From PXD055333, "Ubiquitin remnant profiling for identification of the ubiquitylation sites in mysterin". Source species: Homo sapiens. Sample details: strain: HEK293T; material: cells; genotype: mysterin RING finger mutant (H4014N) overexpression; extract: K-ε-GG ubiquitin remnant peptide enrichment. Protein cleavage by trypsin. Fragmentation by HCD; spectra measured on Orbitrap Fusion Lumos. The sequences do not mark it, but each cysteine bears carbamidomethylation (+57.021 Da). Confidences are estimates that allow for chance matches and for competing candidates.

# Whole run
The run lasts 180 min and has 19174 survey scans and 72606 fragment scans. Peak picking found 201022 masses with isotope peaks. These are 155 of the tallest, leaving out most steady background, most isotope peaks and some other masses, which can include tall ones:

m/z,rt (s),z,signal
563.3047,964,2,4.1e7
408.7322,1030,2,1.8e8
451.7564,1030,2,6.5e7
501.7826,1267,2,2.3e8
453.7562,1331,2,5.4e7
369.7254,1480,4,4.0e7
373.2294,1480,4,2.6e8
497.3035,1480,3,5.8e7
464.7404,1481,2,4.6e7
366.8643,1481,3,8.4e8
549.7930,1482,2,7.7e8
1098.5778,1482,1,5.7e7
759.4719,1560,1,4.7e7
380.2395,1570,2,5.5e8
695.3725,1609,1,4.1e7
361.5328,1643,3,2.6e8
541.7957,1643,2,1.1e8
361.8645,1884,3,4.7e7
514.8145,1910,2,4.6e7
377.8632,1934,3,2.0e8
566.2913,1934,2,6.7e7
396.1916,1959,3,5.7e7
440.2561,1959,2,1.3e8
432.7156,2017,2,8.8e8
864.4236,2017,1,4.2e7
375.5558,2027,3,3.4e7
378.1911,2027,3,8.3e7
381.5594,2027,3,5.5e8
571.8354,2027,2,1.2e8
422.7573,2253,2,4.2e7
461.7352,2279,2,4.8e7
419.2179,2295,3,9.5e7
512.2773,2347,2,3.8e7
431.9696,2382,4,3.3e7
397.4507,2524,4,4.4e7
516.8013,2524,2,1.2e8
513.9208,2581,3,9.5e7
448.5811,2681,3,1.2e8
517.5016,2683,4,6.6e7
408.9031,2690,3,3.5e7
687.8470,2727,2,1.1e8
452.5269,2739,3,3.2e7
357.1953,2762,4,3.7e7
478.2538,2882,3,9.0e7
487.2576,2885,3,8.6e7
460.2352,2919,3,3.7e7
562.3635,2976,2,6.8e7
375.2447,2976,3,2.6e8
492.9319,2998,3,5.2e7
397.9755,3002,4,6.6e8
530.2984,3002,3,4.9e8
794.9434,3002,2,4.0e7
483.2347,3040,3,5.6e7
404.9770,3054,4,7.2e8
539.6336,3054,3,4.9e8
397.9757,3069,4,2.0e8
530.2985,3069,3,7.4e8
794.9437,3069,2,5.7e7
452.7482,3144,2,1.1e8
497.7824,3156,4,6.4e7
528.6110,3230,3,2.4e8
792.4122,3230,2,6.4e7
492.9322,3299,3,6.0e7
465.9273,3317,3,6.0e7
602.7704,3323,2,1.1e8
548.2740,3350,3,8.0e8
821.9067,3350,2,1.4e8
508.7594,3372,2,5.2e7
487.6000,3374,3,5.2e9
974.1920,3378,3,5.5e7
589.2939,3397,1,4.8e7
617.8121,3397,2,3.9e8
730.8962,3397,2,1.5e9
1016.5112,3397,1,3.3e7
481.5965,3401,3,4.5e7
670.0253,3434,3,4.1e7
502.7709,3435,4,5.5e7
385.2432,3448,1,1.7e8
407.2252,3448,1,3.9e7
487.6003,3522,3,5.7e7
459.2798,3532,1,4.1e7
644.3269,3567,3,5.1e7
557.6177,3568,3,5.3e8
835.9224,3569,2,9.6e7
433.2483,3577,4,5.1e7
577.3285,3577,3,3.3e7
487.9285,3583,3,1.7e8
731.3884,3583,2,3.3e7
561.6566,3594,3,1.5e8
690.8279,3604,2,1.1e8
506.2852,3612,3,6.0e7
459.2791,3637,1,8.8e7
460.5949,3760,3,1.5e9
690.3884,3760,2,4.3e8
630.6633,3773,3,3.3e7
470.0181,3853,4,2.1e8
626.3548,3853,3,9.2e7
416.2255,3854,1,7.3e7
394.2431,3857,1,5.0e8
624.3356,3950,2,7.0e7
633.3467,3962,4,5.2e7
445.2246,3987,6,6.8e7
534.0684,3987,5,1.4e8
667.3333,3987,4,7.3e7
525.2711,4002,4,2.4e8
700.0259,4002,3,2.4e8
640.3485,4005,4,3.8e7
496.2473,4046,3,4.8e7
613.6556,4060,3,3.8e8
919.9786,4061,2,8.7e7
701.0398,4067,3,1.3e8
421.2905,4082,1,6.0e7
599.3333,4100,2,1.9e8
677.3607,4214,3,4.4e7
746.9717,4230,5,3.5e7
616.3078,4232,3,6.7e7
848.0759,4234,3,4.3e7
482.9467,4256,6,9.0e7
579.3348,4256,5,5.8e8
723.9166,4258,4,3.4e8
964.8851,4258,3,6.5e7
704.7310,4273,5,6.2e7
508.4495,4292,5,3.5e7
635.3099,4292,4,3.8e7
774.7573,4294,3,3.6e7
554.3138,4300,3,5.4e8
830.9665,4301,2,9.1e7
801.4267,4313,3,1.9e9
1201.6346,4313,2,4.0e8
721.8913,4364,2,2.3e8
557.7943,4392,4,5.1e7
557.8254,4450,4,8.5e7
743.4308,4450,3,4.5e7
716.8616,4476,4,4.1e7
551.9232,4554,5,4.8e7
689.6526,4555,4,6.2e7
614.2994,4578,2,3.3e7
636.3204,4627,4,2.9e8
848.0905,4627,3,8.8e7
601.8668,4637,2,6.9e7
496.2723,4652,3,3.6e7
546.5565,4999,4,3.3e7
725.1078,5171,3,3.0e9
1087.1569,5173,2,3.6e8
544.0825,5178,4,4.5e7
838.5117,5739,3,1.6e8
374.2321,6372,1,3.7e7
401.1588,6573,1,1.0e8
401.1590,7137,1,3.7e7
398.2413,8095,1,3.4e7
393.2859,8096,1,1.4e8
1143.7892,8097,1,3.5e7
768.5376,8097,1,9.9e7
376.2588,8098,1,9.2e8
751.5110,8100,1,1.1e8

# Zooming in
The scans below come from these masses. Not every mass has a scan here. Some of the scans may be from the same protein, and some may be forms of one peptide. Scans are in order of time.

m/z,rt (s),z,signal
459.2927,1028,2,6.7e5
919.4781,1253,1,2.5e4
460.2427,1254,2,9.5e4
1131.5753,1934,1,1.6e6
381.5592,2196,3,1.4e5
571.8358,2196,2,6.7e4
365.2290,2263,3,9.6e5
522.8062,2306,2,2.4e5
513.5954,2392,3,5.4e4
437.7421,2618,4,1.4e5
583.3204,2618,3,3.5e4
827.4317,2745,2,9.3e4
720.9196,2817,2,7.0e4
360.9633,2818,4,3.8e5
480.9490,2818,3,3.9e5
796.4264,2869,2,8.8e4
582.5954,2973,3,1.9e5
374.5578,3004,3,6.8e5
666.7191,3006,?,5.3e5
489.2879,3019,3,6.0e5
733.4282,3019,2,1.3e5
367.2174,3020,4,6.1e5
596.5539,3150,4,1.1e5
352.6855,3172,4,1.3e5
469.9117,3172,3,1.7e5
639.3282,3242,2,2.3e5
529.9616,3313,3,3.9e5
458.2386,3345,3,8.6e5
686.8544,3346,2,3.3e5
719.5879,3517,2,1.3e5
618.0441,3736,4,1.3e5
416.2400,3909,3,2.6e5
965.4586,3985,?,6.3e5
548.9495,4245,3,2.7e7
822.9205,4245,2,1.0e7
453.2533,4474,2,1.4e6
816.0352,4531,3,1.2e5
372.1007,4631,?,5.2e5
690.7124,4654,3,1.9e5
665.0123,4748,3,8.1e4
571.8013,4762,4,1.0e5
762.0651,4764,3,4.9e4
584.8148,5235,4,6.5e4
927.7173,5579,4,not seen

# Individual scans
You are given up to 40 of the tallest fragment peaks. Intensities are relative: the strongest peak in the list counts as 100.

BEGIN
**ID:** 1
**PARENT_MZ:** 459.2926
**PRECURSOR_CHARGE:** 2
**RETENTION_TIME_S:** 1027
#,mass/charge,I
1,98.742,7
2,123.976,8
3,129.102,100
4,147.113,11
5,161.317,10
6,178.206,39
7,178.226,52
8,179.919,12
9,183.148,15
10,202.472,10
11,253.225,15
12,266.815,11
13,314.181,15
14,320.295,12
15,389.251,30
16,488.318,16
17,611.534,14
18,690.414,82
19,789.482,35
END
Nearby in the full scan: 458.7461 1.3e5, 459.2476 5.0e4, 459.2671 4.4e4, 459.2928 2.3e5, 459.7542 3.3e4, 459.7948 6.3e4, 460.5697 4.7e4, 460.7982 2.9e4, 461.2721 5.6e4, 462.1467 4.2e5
Peak assignments:
m/z 147.113: y1
m/z 389.251: y2
m/z 488.318: y3
m/z 690.414: y5
m/z 789.482: y6
m/z 129.102: y1-H2O
Best candidate: KVTTVK[GG]K
Estimated confidence: 0.98
Source protein: Rab5 GDP/GTP exchange factor (RABGEF1, Q9UJ41)

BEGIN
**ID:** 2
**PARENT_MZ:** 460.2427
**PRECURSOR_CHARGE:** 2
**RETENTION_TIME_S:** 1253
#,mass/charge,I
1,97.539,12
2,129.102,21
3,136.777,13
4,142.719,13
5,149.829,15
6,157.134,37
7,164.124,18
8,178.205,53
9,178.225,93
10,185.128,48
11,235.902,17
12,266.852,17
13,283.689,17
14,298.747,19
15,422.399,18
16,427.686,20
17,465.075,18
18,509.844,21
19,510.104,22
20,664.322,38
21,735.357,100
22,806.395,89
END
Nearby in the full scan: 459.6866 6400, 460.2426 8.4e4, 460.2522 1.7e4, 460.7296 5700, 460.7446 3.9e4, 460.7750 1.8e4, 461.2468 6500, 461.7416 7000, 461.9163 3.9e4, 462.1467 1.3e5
Peak assignments:
m/z 664.322: y4
m/z 735.357: y5
m/z 806.395: y6
m/z 185.128: b2
m/z 157.134: a2
Best candidate: IAASK[GG]CR
Estimated confidence: 0.98
Source protein: Large ribosomal subunit protein eL20 (RPL18A, Q02543) (or a close relative)

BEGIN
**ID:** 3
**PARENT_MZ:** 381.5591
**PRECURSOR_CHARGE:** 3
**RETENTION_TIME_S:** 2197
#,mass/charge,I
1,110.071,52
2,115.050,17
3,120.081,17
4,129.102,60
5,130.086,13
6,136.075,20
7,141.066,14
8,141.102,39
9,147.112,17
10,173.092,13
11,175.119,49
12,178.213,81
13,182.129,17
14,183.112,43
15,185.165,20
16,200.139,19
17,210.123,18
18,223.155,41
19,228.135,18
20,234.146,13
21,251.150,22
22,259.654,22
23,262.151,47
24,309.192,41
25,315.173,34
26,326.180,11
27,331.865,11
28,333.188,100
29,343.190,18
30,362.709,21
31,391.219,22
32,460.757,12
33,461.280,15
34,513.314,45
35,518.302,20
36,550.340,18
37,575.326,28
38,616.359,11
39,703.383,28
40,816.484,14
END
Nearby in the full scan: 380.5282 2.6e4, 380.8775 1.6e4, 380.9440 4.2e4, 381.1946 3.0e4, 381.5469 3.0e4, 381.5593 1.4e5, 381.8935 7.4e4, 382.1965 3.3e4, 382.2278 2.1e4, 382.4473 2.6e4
Peak assignments:
m/z 175.119: y1
m/z 262.151: y2
m/z 333.188: y3
m/z 575.326: y4
m/z 703.383: y5
m/z 816.484: y6
m/z 228.135: b2
m/z 315.173: y3-H2O
m/z 343.190: y5-H2O 2+
m/z 210.123: b2-H2O
m/z 309.192: b3-H2O
m/z 550.340: b5-H2O
m/z 200.139: a2
Best candidate: QVVLQK[GG]ASR
Estimated confidence: 0.99
Source protein: Rap guanine nucleotide exchange factor 6 (RAPGEF6, Q8TEU7)

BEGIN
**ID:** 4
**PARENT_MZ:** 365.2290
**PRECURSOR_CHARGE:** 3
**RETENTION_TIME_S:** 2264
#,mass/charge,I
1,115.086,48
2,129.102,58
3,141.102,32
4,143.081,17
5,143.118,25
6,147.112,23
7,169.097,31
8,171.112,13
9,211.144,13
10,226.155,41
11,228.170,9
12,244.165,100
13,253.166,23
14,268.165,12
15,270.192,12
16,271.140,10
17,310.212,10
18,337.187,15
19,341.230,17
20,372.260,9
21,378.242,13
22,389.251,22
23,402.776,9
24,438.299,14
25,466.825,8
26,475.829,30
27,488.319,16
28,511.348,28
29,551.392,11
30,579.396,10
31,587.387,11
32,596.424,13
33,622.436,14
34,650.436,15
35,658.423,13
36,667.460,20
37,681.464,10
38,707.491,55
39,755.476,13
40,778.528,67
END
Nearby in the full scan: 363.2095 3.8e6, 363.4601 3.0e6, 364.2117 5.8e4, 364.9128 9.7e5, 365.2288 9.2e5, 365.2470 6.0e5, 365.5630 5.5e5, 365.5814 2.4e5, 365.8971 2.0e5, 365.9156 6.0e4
Peak assignments:
m/z 147.112: y1
m/z 389.251: y2
m/z 488.319: y3
m/z 587.387: y4
m/z 658.423: y5
m/z 755.476: y6
m/z 378.242: y6 2+
m/z 171.112: b2
m/z 268.165: b3
m/z 129.102: y1-H2O
m/z 143.118: a2
Best candidate: VAPAPAVVK[GG]K
Estimated confidence: 0.99
Source protein: Large ribosomal subunit protein eL8 (RPL7A, P62424)

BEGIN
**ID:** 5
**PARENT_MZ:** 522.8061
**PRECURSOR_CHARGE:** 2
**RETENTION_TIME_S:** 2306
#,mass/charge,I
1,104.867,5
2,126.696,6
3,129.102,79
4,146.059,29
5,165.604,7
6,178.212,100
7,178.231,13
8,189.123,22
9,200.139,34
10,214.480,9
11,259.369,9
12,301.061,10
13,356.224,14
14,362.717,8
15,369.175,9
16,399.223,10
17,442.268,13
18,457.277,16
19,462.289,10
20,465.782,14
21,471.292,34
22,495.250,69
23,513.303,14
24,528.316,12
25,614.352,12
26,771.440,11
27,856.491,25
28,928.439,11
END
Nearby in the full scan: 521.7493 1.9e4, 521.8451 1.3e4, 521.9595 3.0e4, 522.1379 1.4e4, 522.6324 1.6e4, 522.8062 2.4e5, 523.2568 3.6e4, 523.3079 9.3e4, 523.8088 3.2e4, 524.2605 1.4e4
Peak assignments:
m/z 189.123: y2
m/z 200.139: b2
m/z 442.268: b4
m/z 513.303: b5
m/z 614.352: b6
m/z 856.491: b7
Best candidate: AKELATK[GG]LG
Estimated confidence: 0.99
Source protein: Large ribosomal subunit protein eL8 (RPL7A, P62424)

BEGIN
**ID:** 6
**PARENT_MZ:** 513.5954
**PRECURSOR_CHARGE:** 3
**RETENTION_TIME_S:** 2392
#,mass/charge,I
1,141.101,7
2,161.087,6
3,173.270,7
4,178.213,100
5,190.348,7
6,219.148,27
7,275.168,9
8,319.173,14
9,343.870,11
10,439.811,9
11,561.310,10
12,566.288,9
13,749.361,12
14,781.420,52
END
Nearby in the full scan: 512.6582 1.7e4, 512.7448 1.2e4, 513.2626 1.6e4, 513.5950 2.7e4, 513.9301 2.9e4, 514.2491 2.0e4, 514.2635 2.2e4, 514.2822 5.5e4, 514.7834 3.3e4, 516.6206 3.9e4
Peak assignments:
m/z 319.173: y3
m/z 561.310: y4
m/z 566.288: b5
Best candidate: VTHVEPWEK[GG]GSR
Estimated confidence: 0.90
Source protein: Pre-mRNA-splicing factor 38B (PRPF38B, Q5VTL8)

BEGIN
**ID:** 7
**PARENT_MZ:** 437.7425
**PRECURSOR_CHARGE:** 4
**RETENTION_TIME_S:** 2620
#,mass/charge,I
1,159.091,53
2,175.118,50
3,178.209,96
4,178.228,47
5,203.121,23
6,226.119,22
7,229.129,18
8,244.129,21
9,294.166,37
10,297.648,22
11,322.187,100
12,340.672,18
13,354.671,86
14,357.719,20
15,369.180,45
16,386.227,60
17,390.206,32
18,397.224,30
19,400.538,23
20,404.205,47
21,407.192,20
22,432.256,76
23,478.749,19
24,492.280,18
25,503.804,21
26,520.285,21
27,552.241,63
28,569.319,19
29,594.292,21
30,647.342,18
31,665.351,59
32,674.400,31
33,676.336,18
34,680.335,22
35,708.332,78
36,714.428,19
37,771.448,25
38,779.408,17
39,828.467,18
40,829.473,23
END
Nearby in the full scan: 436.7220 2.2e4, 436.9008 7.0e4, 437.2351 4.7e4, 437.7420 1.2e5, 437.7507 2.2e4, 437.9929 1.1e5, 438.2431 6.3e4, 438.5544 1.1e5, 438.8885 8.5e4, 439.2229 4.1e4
Peak assignments:
m/z 175.118: y1
m/z 432.256: y4
m/z 674.400: y5
m/z 771.448: y6
m/z 386.227: y6 2+
m/z 828.467: y7
m/z 294.166: b2
m/z 594.292: b5
m/z 297.648: b5 2+
m/z 708.332: b6
m/z 354.671: b6 2+
m/z 404.205: b7 2+
m/z 229.129: y2-NH3
m/z 569.319: y10-NH3 2+
m/z 680.335: a6
m/z 159.091: immonium W
Best candidate: RHWGGNVLGPK[GG]SVAR
Estimated confidence: 0.99
Source protein: Large ribosomal subunit protein eL8 (RPL7A, P62424)

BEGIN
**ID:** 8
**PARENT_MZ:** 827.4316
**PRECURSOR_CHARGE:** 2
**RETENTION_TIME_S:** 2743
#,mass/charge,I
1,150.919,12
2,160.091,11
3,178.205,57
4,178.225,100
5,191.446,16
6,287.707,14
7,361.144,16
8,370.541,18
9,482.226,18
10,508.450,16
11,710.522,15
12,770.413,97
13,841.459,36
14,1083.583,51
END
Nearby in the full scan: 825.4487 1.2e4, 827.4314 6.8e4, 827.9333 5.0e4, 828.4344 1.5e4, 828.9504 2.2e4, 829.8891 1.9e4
Peak assignments:
m/z 770.413: y7
m/z 841.459: y8
m/z 1083.583: y9
m/z 482.226: b4-H2O
Best candidate: EIQEAK[GG]APSPSINR
Estimated confidence: 0.60
Source protein: Rab5 GDP/GTP exchange factor (RABGEF1, Q9UJ41), if the peptide is right

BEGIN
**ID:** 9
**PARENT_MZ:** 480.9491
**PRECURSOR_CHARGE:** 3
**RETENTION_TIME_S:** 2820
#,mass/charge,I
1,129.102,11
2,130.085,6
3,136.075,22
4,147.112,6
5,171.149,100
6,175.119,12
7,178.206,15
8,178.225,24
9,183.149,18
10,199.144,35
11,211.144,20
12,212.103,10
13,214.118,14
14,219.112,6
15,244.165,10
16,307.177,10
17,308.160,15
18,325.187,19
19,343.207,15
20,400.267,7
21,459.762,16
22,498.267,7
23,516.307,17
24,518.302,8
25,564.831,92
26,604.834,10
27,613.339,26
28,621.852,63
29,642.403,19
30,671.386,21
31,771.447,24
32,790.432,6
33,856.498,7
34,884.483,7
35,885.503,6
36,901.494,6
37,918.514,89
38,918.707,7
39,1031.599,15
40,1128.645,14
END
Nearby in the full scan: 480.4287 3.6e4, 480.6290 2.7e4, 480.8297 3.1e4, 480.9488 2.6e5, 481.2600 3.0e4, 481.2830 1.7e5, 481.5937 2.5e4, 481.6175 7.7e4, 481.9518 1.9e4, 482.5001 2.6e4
Peak assignments:
m/z 147.112: y1
m/z 244.165: y2
m/z 400.267: y3
m/z 642.403: y4
m/z 771.447: y5
m/z 918.514: y6
m/z 459.762: y6 2+
m/z 1031.599: y7
m/z 516.307: y7 2+
m/z 1128.645: y8
m/z 564.831: y8 2+
m/z 621.852: y9 2+
m/z 671.386: y10 2+
m/z 199.144: b2
m/z 129.102: y1-H2O
m/z 130.085: y1-NH3
m/z 901.494: y6-NH3
m/z 613.339: y9-NH3 2+
m/z 171.149: a2
m/z 183.149: int. PL-CO
m/z 211.144: int. PL
m/z 212.103: int. NP
m/z 214.118: int. VN
m/z 325.187: int. NPL
Best candidate: VVNPLFEK[GG]RPK
Estimated confidence: 0.99
Source protein: Large ribosomal subunit protein eL8 (RPL7A, P62424)

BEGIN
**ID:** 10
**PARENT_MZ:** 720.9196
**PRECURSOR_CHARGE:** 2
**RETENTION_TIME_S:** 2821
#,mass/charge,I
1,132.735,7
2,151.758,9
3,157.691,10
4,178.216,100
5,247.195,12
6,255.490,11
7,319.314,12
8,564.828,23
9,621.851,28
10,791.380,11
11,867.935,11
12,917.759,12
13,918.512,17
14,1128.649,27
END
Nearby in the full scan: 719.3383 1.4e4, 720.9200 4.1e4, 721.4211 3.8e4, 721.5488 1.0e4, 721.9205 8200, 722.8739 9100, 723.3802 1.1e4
Same neutral mass as scan 9, at another charge and at about the same time. Shared peaks include that scan's y6, y8, y8 2+ and y9 2+.
Peak assignments:
m/z 918.512: y6
m/z 1128.649: y8
m/z 564.828: y8 2+
m/z 621.851: y9 2+
Best candidate: VVNPLFEK[GG]RPK
Estimated confidence: 0.70
Next best: VVNPLFEKRPK[GG] (0.15)
The doubt is over which residue is modified.
Source protein: Large ribosomal subunit protein eL8 (RPL7A, P62424)

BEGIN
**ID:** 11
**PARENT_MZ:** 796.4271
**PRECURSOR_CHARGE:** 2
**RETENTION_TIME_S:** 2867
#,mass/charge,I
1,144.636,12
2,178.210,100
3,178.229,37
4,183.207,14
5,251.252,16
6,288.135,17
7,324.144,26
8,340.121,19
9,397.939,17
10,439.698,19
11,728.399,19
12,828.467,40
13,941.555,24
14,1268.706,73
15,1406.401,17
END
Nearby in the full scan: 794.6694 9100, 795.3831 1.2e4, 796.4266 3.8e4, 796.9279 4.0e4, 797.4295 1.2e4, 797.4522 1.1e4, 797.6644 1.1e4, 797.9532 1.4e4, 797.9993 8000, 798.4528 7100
Peak assignments:
m/z 828.467: y7
m/z 941.555: y8
m/z 1268.706: y12
m/z 324.144: b2
Best candidate: HWGGNVLGPK[GG]SVAR
Estimated confidence: 0.60
Source protein: Large ribosomal subunit protein eL8 (RPL7A, P62424), if the peptide is right

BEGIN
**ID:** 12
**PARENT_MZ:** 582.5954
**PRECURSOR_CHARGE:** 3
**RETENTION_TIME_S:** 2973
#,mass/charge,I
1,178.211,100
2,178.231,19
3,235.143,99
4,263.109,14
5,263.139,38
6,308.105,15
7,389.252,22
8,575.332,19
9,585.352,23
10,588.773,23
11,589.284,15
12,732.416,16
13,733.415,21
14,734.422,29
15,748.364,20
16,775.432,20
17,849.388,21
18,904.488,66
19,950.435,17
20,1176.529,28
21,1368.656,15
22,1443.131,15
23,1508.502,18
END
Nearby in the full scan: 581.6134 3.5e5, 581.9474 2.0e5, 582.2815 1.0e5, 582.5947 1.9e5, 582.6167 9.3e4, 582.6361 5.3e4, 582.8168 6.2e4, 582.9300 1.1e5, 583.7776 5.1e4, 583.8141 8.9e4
Peak assignments:
m/z 389.252: y2
m/z 849.388: y6
m/z 950.435: y7
m/z 1176.529: y9
m/z 588.773: y9 2+
m/z 263.139: b2
m/z 235.143: a2
Best candidate: YVFCPETTDDEK[GG]K
Estimated confidence: 0.90
Source protein: Rab5 GDP/GTP exchange factor (RABGEF1, Q9UJ41)

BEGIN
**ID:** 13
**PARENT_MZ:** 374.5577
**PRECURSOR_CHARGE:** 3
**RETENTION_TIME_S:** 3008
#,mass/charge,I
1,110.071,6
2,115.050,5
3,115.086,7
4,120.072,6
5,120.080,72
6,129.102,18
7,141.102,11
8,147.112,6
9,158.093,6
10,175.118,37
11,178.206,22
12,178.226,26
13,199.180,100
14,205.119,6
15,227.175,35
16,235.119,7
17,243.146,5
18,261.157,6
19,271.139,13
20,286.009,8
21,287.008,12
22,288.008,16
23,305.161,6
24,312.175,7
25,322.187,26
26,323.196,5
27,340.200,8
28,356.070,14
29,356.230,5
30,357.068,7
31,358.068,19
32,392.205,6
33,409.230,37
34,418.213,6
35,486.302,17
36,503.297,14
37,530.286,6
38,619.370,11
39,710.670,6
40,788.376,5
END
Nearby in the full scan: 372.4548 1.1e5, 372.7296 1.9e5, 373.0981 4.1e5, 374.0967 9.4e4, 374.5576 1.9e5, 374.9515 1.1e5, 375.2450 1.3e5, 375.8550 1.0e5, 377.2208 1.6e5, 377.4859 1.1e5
Peak assignments:
m/z 175.118: y1
m/z 312.175: y2
m/z 409.230: y3
m/z 205.119: y3 2+
m/z 619.370: y5
m/z 356.230: b2
m/z 503.297: b3
m/z 158.093: y1-NH3
m/z 392.205: y3-NH3
m/z 243.146: b3-H2O 2+
m/z 110.071: immonium H
m/z 120.080: immonium F
Best candidate: IK[GG]FPLPHR
Estimated confidence: 0.99
Source protein: Large ribosomal subunit protein eL20 (RPL18A, Q02543)

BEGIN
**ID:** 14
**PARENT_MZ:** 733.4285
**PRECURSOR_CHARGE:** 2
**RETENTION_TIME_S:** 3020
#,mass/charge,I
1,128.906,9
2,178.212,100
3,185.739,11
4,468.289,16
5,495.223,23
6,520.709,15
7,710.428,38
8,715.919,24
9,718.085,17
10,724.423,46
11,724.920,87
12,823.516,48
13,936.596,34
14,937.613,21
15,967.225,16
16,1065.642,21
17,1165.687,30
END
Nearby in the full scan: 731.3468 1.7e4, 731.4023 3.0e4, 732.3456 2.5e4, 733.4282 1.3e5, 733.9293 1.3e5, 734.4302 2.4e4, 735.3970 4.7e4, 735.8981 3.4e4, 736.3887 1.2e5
Peak assignments:
m/z 468.289: y4
m/z 710.428: y5
m/z 823.516: y6
m/z 936.596: y7
m/z 1165.687: y9
m/z 724.423: precursor-H2O 2+
m/z 724.920: precursor-NH3 2+
Best candidate: QTATQLLK[GG]LAHK
Estimated confidence: 0.90
Source protein: Large ribosomal subunit protein eL8 (RPL7A, P62424)

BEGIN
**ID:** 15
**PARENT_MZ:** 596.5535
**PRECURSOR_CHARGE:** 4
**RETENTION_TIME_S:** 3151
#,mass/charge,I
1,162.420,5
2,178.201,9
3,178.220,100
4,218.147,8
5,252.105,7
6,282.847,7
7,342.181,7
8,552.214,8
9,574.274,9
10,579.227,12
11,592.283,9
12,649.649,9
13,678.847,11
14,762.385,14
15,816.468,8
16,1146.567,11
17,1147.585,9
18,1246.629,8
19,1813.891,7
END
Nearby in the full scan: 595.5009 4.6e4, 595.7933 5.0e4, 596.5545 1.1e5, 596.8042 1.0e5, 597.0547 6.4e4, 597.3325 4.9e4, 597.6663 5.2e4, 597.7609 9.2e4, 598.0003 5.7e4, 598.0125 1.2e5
Peak assignments:
m/z 218.147: y2
m/z 816.468: y7
m/z 1146.567: y10
m/z 592.283: b5
m/z 762.385: b7
m/z 678.847: y12-NH3 2+
m/z 574.274: b5-H2O
m/z 342.181: int. QVN
Best candidate: KTCTTVAFTQVNSEDK[GG]GALAK
Estimated confidence: 0.90
Source protein: Large ribosomal subunit protein eL8 (RPL7A, P62424)

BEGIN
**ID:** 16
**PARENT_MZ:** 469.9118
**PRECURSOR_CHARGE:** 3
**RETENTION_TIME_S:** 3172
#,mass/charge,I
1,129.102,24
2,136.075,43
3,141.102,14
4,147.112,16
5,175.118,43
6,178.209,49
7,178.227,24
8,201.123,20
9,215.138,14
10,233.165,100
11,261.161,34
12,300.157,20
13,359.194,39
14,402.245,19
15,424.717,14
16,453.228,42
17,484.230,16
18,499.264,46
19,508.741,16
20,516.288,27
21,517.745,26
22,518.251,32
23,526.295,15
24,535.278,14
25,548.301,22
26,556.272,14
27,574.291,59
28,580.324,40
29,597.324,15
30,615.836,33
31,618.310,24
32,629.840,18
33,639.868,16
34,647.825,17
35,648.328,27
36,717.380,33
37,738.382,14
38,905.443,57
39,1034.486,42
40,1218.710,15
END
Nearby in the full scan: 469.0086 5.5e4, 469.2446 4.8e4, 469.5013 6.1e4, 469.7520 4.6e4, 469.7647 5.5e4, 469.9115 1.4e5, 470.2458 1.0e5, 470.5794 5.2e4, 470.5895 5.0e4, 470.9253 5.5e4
Peak assignments:
m/z 175.118: y1
m/z 580.324: y3
m/z 717.380: y4
m/z 359.194: y4 2+
m/z 424.717: y5 2+
m/z 905.443: y6
m/z 453.228: y6 2+
m/z 1034.486: y7
m/z 517.745: y7 2+
m/z 574.291: y8 2+
m/z 647.825: y9 2+
m/z 261.161: b2
m/z 508.741: y7-H2O 2+
m/z 233.165: a2
m/z 300.157: int. LEG
m/z 136.075: immonium Y
m/z 518.251: y7 2+ isotope
m/z 648.328: y9 2+ isotope
Best candidate: LFLEGMHYK[GG]R
Estimated confidence: 0.99
Source protein: Rab5 GDP/GTP exchange factor (RABGEF1, Q9UJ41)

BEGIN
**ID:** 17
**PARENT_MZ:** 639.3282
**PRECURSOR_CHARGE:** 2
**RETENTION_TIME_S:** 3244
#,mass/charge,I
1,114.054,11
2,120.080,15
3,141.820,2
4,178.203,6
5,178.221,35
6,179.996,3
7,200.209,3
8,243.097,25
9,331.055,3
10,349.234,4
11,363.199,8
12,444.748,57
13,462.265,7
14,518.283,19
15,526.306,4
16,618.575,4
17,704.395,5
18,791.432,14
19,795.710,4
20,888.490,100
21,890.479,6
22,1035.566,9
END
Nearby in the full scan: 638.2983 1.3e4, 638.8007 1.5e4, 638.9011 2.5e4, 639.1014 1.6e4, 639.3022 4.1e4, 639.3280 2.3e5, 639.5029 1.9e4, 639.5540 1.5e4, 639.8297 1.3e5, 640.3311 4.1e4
Peak assignments:
m/z 363.199: y3
m/z 462.265: y4
m/z 704.395: y5
m/z 791.432: y6
m/z 888.490: y7
m/z 444.748: y7 2+
m/z 1035.566: y8
m/z 518.283: y8 2+
m/z 114.054: b1
m/z 243.097: b2
m/z 120.080: immonium F
Best candidate: [Acetyl]-AEFPSK[GG]VSTR
Estimated confidence: 0.99
Source protein: Plasmolipin (PLLP, Q9Y342)

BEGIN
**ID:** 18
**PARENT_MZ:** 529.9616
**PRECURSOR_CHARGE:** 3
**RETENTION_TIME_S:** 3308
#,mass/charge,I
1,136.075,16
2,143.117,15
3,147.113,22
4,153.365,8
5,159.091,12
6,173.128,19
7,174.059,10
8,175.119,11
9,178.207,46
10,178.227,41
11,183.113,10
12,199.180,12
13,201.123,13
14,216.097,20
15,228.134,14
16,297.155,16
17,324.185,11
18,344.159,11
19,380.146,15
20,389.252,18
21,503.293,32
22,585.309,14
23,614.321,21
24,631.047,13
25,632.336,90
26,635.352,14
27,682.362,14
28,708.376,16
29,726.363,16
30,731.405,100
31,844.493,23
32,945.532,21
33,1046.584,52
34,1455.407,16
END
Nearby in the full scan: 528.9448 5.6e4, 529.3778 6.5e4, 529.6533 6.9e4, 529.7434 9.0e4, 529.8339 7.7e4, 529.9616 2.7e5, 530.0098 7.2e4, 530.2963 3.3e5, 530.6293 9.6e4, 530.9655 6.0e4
Peak assignments:
m/z 147.113: y1
m/z 389.252: y2
m/z 503.293: y3
m/z 632.336: y4
m/z 731.405: y5
m/z 844.493: y6
m/z 945.532: y7
m/z 1046.584: y8
m/z 228.134: b3
m/z 614.321: y4-H2O
m/z 173.128: int. TV-CO
m/z 183.113: int. TV-H2O
m/z 201.123: int. TV
m/z 216.097: int. NT
Best candidate: AGVNTVTTLVENK[GG]K
Estimated confidence: 0.98
Source protein: Large ribosomal subunit protein eL8 (RPL7A, P62424)

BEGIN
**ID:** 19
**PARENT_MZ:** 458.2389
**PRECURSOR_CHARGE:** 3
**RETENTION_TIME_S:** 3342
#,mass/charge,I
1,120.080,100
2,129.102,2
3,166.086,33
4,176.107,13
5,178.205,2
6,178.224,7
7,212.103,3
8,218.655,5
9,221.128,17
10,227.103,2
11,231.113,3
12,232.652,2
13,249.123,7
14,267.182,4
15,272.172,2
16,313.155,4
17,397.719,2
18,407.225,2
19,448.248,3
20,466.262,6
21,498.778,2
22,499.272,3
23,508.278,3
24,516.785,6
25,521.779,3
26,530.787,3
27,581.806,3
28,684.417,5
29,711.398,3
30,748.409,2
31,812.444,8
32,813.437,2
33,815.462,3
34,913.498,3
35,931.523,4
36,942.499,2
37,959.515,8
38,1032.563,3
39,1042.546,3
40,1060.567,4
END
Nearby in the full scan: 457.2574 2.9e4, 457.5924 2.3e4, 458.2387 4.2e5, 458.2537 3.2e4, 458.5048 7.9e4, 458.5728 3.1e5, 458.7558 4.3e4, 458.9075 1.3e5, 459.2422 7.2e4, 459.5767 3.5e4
Peak assignments:
m/z 166.086: y1
m/z 313.155: y2
m/z 249.123: b2
m/z 748.409: b5
m/z 959.515: b7
m/z 1060.567: b8
m/z 530.787: b8 2+
m/z 231.113: b2-H2O
m/z 1042.546: b8-H2O
m/z 521.779: b8-H2O 2+
m/z 221.128: a2
m/z 1032.563: a8
m/z 212.103: int. PN
m/z 120.080: immonium F
Best candidate: FTTK[GG]RPNTFF
Estimated confidence: 0.98
Source protein: Large ribosomal subunit protein eL20 (RPL18A, Q02543)

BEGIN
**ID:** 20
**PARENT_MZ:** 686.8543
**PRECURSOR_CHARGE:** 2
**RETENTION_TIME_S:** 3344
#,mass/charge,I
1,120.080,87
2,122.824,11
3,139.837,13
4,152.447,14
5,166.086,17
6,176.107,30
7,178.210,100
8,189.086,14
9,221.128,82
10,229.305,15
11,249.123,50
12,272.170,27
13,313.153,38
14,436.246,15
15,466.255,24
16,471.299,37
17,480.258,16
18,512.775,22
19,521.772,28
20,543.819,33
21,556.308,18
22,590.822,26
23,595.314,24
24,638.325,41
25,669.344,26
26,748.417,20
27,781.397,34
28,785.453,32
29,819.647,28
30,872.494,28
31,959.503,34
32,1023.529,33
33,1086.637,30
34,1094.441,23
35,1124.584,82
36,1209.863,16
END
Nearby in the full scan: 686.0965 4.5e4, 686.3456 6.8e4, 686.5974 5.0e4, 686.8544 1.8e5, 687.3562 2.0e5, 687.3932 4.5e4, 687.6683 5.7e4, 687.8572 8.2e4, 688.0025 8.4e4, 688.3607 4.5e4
Same neutral mass as scan 19, at another charge and at about the same time. Shared peaks include that scan's b2, b5, b7, y1 and y2.
Peak assignments:
m/z 166.086: y1
m/z 313.153: y2
m/z 781.397: y6
m/z 1023.529: y7
m/z 1124.584: y8
m/z 249.123: b2
m/z 748.417: b5
m/z 959.503: b7
m/z 480.258: b7 2+
m/z 521.772: b8-H2O 2+
m/z 595.314: b9-H2O 2+
m/z 221.128: a2
m/z 120.080: immonium F
Best candidate: FTTK[GG]RPNTFF
Estimated confidence: 0.99
Source protein: Large ribosomal subunit protein eL20 (RPL18A, Q02543)

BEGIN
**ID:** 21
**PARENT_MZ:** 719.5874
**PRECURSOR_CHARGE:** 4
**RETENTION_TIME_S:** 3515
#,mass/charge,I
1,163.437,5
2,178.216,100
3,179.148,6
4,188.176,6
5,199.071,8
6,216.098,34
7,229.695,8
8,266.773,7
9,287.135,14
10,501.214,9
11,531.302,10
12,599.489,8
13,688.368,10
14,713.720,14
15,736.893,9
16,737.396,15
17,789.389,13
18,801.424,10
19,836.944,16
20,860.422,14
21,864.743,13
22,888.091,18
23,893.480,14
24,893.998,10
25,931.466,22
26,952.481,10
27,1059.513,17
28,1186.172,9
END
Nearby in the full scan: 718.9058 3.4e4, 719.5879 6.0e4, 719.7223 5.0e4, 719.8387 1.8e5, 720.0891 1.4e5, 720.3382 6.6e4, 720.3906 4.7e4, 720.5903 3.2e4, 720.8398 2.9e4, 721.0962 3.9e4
Peak assignments:
m/z 531.302: y4
m/z 789.389: y6
m/z 860.422: y7
m/z 931.466: y8
m/z 1059.513: y9
m/z 216.098: b2
m/z 287.135: b3
m/z 199.071: b2-NH3
Best candidate: SQAPCANKDEADLSSK[GG]QAAEEVWAR
Estimated confidence: 0.60
Next best: SQAPCANK[GG]DEADLSSKQAAEEVWAR (0.30)
The doubt is over which residue is modified.
Source protein: Transmembrane protein 209 (TMEM209, Q96SK2)

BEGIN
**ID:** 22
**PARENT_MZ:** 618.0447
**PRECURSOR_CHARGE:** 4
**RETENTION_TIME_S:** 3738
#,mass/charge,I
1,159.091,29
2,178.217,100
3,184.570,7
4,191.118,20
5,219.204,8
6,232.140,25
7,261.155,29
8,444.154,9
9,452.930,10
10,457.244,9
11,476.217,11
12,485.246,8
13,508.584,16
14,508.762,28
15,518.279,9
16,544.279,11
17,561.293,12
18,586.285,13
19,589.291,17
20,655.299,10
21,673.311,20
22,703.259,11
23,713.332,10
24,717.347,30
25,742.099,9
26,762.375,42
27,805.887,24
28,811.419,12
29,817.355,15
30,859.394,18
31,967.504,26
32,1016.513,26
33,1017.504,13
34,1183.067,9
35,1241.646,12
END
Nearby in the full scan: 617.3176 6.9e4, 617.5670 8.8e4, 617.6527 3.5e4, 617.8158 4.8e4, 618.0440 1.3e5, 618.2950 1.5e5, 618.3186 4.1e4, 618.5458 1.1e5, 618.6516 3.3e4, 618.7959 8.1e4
Peak assignments:
m/z 811.419: y5
m/z 967.504: y7
m/z 762.375: y12 2+
m/z 508.584: y12 3+
m/z 805.887: y13 2+
m/z 457.244: b4
m/z 586.285: b5
m/z 673.311: b6
m/z 859.394: b7
m/z 655.299: b6-H2O
m/z 444.154: int. PDAC
m/z 159.091: immonium W
Best candidate: KQEAESWSPDACLGVK[GG]QMYK
Estimated confidence: 0.70
Next best: KQEAESWSPDACLGVKQMYK[GG] (0.20)
The doubt is over which residue is modified.
Source protein: Rab5 GDP/GTP exchange factor (RABGEF1, Q9UJ41)

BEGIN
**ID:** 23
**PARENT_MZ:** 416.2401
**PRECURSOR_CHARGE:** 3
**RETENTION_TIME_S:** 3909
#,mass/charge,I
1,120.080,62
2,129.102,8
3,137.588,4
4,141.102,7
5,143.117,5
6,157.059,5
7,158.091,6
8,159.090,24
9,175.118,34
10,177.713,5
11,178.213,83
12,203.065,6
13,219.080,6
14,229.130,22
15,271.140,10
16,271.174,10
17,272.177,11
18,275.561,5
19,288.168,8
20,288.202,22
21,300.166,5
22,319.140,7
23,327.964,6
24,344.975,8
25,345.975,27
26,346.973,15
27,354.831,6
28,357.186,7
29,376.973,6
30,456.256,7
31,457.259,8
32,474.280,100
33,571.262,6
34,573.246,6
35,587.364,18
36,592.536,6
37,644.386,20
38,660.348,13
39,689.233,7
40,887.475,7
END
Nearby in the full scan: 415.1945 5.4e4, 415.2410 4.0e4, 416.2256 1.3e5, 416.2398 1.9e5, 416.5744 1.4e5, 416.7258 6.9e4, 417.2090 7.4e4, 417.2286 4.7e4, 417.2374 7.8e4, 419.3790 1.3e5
Peak assignments:
m/z 175.118: y1
m/z 288.202: y2
m/z 474.280: y3
m/z 587.364: y4
m/z 644.386: y5
m/z 456.256: b3
m/z 660.348: b5
m/z 158.091: y1-NH3
m/z 271.174: y2-NH3
m/z 457.259: y3-NH3
m/z 229.130: y3-NH3 2+
m/z 319.140: int. NFG
m/z 357.186: int. K[GG]N
m/z 120.080: immonium F
m/z 159.090: immonium W
Best candidate: VK[GG]NFGIWLR
Estimated confidence: 0.99
Source protein: Large ribosomal subunit protein eL20 (RPL18A, Q02543)

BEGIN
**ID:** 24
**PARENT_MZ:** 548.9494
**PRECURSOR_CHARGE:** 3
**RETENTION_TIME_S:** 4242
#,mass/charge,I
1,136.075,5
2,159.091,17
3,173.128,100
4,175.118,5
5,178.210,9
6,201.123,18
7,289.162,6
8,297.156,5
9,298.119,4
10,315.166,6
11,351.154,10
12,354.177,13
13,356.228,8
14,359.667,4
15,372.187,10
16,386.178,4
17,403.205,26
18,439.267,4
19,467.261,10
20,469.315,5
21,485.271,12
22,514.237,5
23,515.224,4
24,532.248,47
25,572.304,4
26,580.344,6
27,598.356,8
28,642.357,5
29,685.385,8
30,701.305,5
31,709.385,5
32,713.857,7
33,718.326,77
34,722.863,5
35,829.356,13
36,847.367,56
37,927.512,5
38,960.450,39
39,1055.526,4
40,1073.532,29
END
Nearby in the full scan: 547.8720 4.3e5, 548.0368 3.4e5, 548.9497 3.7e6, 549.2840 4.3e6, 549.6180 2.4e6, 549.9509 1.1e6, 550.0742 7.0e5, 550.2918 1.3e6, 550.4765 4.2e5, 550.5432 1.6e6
Peak assignments:
m/z 175.118: y1
m/z 289.162: y2
m/z 403.205: y3
m/z 532.248: y4
m/z 718.326: y5
m/z 359.667: y5 2+
m/z 847.367: y6
m/z 960.450: y7
m/z 1073.532: y8
m/z 722.863: y10 2+
m/z 201.123: b2
m/z 572.304: b4
m/z 685.385: b5
m/z 927.512: b7
m/z 386.178: y3-NH3
m/z 514.237: y4-H2O
m/z 515.224: y4-NH3
m/z 701.305: y5-NH3
m/z 351.154: y5-NH3 2+
m/z 829.356: y6-H2O
m/z 1055.526: y8-H2O
m/z 713.857: y10-H2O 2+
m/z 173.128: a2
m/z 354.177: int. EK[GG]-H2O
m/z 356.228: int. K[GG]L
m/z 372.187: int. EK[GG]
m/z 467.261: int. IEK[GG]-H2O
m/z 469.315: int. K[GG]LL
m/z 485.271: int. IEK[GG]
m/z 598.356: int. IEK[GG]L
m/z 159.091: immonium W
Best candidate: SIEK[GG]LLEWENNR
Estimated confidence: 0.99
Source protein: Cysteine-rich hydrophobic domain-containing protein 2 (CHIC2, Q9UKJ5)

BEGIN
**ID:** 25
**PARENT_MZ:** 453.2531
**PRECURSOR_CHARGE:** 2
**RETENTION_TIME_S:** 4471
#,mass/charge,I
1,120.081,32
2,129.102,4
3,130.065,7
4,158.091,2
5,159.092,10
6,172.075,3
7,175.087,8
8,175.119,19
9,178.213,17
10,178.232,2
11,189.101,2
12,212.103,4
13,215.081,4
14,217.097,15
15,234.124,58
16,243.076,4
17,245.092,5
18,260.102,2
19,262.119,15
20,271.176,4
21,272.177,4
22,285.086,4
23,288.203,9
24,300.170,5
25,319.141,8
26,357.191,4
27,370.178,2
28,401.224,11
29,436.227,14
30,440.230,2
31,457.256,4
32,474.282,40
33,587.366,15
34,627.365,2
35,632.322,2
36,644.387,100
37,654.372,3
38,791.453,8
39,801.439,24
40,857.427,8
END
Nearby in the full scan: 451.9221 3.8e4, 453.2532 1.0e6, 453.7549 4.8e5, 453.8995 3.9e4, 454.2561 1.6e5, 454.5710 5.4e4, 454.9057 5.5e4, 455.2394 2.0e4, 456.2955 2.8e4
Relative to scan 23, this peptide measures about 341.21 Da lighter. Recurring here: that scan's y1, y2, y3, y4 and y5. Shifted by that mass: scan 23's b5 to 319.141 (b3 here).
Peak assignments:
m/z 175.119: y1
m/z 288.203: y2
m/z 474.282: y3
m/z 587.366: y4
m/z 644.387: y5
m/z 791.453: y6
m/z 262.119: b2
m/z 319.141: b3
m/z 158.091: y1-NH3
m/z 271.176: y2-NH3
m/z 457.256: y3-NH3
m/z 627.365: y5-NH3
m/z 245.092: b2-NH3
m/z 234.124: a2
m/z 272.177: int. IW-CO
m/z 300.170: int. IW
m/z 357.191: int. GIW
m/z 120.081: immonium F
m/z 159.092: immonium W
Best candidate: NFGIWLR
Estimated confidence: 0.99
Source protein: Large ribosomal subunit protein eL20 (RPL18A, Q02543)

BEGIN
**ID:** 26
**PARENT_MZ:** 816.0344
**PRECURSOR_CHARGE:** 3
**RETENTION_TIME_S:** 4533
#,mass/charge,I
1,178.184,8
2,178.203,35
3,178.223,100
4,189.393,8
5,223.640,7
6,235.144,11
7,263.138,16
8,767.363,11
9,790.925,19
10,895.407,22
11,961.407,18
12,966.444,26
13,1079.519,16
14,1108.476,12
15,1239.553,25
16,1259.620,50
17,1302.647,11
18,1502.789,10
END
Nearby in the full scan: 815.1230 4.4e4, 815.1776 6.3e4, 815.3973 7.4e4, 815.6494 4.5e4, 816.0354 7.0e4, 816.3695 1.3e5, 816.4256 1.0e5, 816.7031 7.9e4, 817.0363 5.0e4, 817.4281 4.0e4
Peak assignments:
m/z 895.407: y6
m/z 966.444: y7
m/z 1079.519: y8
m/z 1239.553: y9
m/z 961.407: b7
m/z 1108.476: b8
Best candidate: TK[GG]VDDCQFVCIAQQDYWR
Estimated confidence: 0.90
Source protein: Rap guanine nucleotide exchange factor 6 (RAPGEF6, Q8TEU7)

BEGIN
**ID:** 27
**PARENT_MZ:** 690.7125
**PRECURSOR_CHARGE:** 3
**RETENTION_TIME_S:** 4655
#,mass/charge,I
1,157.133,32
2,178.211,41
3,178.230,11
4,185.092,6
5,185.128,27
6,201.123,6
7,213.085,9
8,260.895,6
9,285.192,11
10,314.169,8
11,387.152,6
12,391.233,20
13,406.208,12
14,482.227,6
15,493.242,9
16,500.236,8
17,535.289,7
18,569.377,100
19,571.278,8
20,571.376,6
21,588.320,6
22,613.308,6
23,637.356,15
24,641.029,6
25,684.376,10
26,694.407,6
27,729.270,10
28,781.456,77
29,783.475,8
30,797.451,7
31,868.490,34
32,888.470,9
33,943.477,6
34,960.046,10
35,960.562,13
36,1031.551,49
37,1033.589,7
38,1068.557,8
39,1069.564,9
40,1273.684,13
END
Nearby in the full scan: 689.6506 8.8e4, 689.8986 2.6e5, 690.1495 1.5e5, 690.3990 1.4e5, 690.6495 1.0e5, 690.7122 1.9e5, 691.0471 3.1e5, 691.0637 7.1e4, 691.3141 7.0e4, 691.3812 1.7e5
Peak assignments:
m/z 569.377: y5
m/z 285.192: y5 2+
m/z 781.456: y7
m/z 391.233: y7 2+
m/z 868.490: y8
m/z 1031.551: y9
m/z 1273.684: y10
m/z 637.356: y10 2+
m/z 185.128: b2
m/z 314.169: b3
m/z 571.278: b5
m/z 797.451: b7
m/z 157.133: a2
m/z 185.092: int. SP
m/z 213.085: int. PD
m/z 387.152: int. EEQ
m/z 406.208: int. K[GG]Y
m/z 493.242: int. K[GG]YS
m/z 500.236: int. LEEQ
Best candidate: ALEEQLLK[GG]YSPDPVVVR
Estimated confidence: 0.99
Source protein: Cysteine-rich hydrophobic domain-containing protein 2 (CHIC2, Q9UKJ5)

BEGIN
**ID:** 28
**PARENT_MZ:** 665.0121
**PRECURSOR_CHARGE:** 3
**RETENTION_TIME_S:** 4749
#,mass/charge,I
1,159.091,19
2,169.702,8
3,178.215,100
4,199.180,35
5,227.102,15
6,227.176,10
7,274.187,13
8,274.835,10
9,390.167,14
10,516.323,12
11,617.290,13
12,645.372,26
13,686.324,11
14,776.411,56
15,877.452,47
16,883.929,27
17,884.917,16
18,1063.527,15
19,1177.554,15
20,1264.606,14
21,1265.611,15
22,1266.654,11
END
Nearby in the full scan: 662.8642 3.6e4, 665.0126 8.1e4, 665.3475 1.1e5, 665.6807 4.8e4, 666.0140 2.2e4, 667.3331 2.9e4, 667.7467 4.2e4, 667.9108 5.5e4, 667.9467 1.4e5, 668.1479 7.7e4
Peak assignments:
m/z 274.187: y2
m/z 516.323: y3
m/z 645.372: y4
m/z 776.411: y5
m/z 877.452: y6
m/z 1063.527: y7
m/z 1264.606: y9
m/z 883.929: y13 2+
m/z 227.176: b2
m/z 199.180: a2
m/z 227.102: int. PE
m/z 390.167: int. PEY
m/z 159.091: immonium W
m/z 1265.611: y9 isotope
Best candidate: ILPEYLSNWTMEK[GG]VR
Estimated confidence: 0.99
Source protein: Apoptosis-inducing factor 1, mitochondrial (AIFM1, O95831)

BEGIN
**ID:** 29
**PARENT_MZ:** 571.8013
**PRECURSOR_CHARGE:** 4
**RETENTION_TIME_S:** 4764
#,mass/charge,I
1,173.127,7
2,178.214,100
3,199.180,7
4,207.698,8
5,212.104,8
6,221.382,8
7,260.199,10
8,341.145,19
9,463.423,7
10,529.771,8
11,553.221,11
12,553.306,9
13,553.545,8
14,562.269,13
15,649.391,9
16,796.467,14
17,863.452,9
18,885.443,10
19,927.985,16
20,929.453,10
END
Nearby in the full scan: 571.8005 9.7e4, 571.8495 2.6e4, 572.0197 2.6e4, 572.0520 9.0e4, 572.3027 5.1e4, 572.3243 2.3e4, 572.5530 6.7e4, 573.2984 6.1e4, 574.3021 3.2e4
Peak assignments:
m/z 260.199: y2
m/z 649.391: y5
m/z 796.467: y6
m/z 863.452: y13 2+
m/z 927.985: y14 2+
m/z 212.104: b2-H2O
Best candidate: QTSIETDRVSK[GG]EFIEFLK
Estimated confidence: 0.90
Source protein: Rab5 GDP/GTP exchange factor (RABGEF1, Q9UJ41)

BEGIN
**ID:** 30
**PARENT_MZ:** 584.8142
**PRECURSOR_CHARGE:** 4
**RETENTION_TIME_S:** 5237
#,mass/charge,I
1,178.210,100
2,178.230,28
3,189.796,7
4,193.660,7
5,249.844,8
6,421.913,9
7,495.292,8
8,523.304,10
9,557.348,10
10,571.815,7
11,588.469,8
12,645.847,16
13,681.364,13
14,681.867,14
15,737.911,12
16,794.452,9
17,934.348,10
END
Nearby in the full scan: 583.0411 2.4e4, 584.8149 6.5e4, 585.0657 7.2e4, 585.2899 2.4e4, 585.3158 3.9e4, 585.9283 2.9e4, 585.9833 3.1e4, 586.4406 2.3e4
Peak assignments:
m/z 523.304: y8 2+
m/z 645.847: y10 2+
m/z 681.364: y11 2+
m/z 737.911: y12 2+
m/z 794.452: y13 2+
m/z 681.867: y11 2+ isotope
Best candidate: LVEEFMLLANMAVAHK[GG]IHR
Estimated confidence: 0.90
Source protein: DIS3-like exonuclease 2 (DIS3L2, Q8IYB7)

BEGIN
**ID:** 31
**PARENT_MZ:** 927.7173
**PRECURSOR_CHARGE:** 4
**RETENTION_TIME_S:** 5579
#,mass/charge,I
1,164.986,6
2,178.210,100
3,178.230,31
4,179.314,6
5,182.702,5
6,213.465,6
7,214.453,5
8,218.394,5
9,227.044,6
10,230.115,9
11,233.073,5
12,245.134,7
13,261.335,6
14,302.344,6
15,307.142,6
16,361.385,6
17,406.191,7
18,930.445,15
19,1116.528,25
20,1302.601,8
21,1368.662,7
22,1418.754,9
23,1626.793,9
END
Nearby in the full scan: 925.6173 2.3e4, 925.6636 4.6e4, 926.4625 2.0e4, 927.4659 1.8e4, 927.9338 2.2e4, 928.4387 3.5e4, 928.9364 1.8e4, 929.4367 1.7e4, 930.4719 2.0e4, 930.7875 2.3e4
Peak assignments: none
Best candidate: unidentified

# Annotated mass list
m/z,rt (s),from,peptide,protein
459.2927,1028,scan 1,KVTTVK[GG]K,RABGEF1
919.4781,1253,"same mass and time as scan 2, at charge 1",IAASK[GG]CR,RPL18A (or a close relative)
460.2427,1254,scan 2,IAASK[GG]CR,RPL18A (or a close relative)
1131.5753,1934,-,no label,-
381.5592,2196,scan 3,QVVLQK[GG]ASR,RAPGEF6
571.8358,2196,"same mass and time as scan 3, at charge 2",QVVLQK[GG]ASR,RAPGEF6
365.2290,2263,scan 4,VAPAPAVVK[GG]K,RPL7A
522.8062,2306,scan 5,AKELATK[GG]LG,RPL7A
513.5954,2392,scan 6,VTHVEPWEK[GG]GSR,PRPF38B
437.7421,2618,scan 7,RHWGGNVLGPK[GG]SVAR,RPL7A
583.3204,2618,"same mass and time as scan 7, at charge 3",RHWGGNVLGPK[GG]SVAR,RPL7A
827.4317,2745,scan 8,EIQEAK[GG]APSPSINR (uncertain),"RABGEF1, if the peptide is right"
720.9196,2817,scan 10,VVNPLFEK[GG]RPK (site uncertain),RPL7A
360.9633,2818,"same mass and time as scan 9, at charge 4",VVNPLFEK[GG]RPK,RPL7A
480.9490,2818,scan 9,VVNPLFEK[GG]RPK,RPL7A
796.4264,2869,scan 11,HWGGNVLGPK[GG]SVAR (uncertain),"RPL7A, if the peptide is right"
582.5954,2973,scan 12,YVFCPETTDDEK[GG]K,RABGEF1
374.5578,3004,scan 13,IK[GG]FPLPHR,RPL18A
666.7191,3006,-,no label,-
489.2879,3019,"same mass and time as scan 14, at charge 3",QTATQLLK[GG]LAHK,RPL7A
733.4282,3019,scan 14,QTATQLLK[GG]LAHK,RPL7A
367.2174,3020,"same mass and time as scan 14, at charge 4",QTATQLLK[GG]LAHK,RPL7A
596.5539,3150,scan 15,KTCTTVAFTQVNSEDK[GG]GALAK,RPL7A
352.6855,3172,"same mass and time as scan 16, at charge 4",LFLEGMHYK[GG]R,RABGEF1
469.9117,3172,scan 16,LFLEGMHYK[GG]R,RABGEF1
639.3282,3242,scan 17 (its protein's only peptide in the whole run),[Acetyl]-AEFPSK[GG]VSTR,PLLP (rests on one peptide)
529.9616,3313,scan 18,AGVNTVTTLVENK[GG]K,RPL7A
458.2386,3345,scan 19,FTTK[GG]RPNTFF,RPL18A
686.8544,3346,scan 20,FTTK[GG]RPNTFF,RPL18A
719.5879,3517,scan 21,SQAPCANKDEADLSSK[GG]QAAEEVWAR (site uncertain),TMEM209
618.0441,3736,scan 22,KQEAESWSPDACLGVK[GG]QMYK (site uncertain),RABGEF1
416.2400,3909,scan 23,VK[GG]NFGIWLR,RPL18A
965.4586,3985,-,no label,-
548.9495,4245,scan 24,SIEK[GG]LLEWENNR,CHIC2
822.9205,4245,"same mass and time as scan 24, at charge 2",SIEK[GG]LLEWENNR,CHIC2
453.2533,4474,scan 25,NFGIWLR,RPL18A
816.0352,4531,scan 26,TK[GG]VDDCQFVCIAQQDYWR,RAPGEF6
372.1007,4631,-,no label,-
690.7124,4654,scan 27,ALEEQLLK[GG]YSPDPVVVR,CHIC2
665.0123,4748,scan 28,ILPEYLSNWTMEK[GG]VR,AIFM1
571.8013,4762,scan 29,QTSIETDRVSK[GG]EFIEFLK,RABGEF1
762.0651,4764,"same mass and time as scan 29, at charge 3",QTSIETDRVSK[GG]EFIEFLK,RABGEF1
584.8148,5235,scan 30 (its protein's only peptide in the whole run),LVEEFMLLANMAVAHK[GG]IHR,DIS3L2 (rests on one peptide)
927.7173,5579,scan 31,no label,-

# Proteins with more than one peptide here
- Scans 1, 12, 16, 22 and 29: 5 peptides of Rab5 GDP/GTP exchange factor (RABGEF1, Q9UJ41). These scans cover residues 97-103, 130-147, 162-171, 222-234 and 393-412 of its 491 residues. Scan 8 may belong here too.
- Scans 2, 13, 19, 20, 23 and 25: 5 peptides of Large ribosomal subunit protein eL20 (RPL18A, Q02543). These scans cover residues 75-83, 132-138, 150-157 and 167-176 of its 176 residues. 1 of the peptides could also come from a close relative.
- Scans 3 and 26: 2 peptides of Rap guanine nucleotide exchange factor 6 (RAPGEF6, Q8TEU7). These scans cover residues 361-378 and 530-538 of its 1601 residues.
- Scans 4, 5, 7, 9, 10, 14, 15 and 18: 7 peptides of Large ribosomal subunit protein eL8 (RPL7A, P62424). These scans cover residues 12-21, 27-37, 90-101, 138-151, 197-217, 235-249 and 258-266 of its 266 residues. Scan 11 may belong here too.
- Scans 24 and 27: 2 peptides of Cysteine-rich hydrophobic domain-containing protein 2 (CHIC2, Q9UKJ5). These scans cover residues 17-33 and 114-125 of its 165 residues.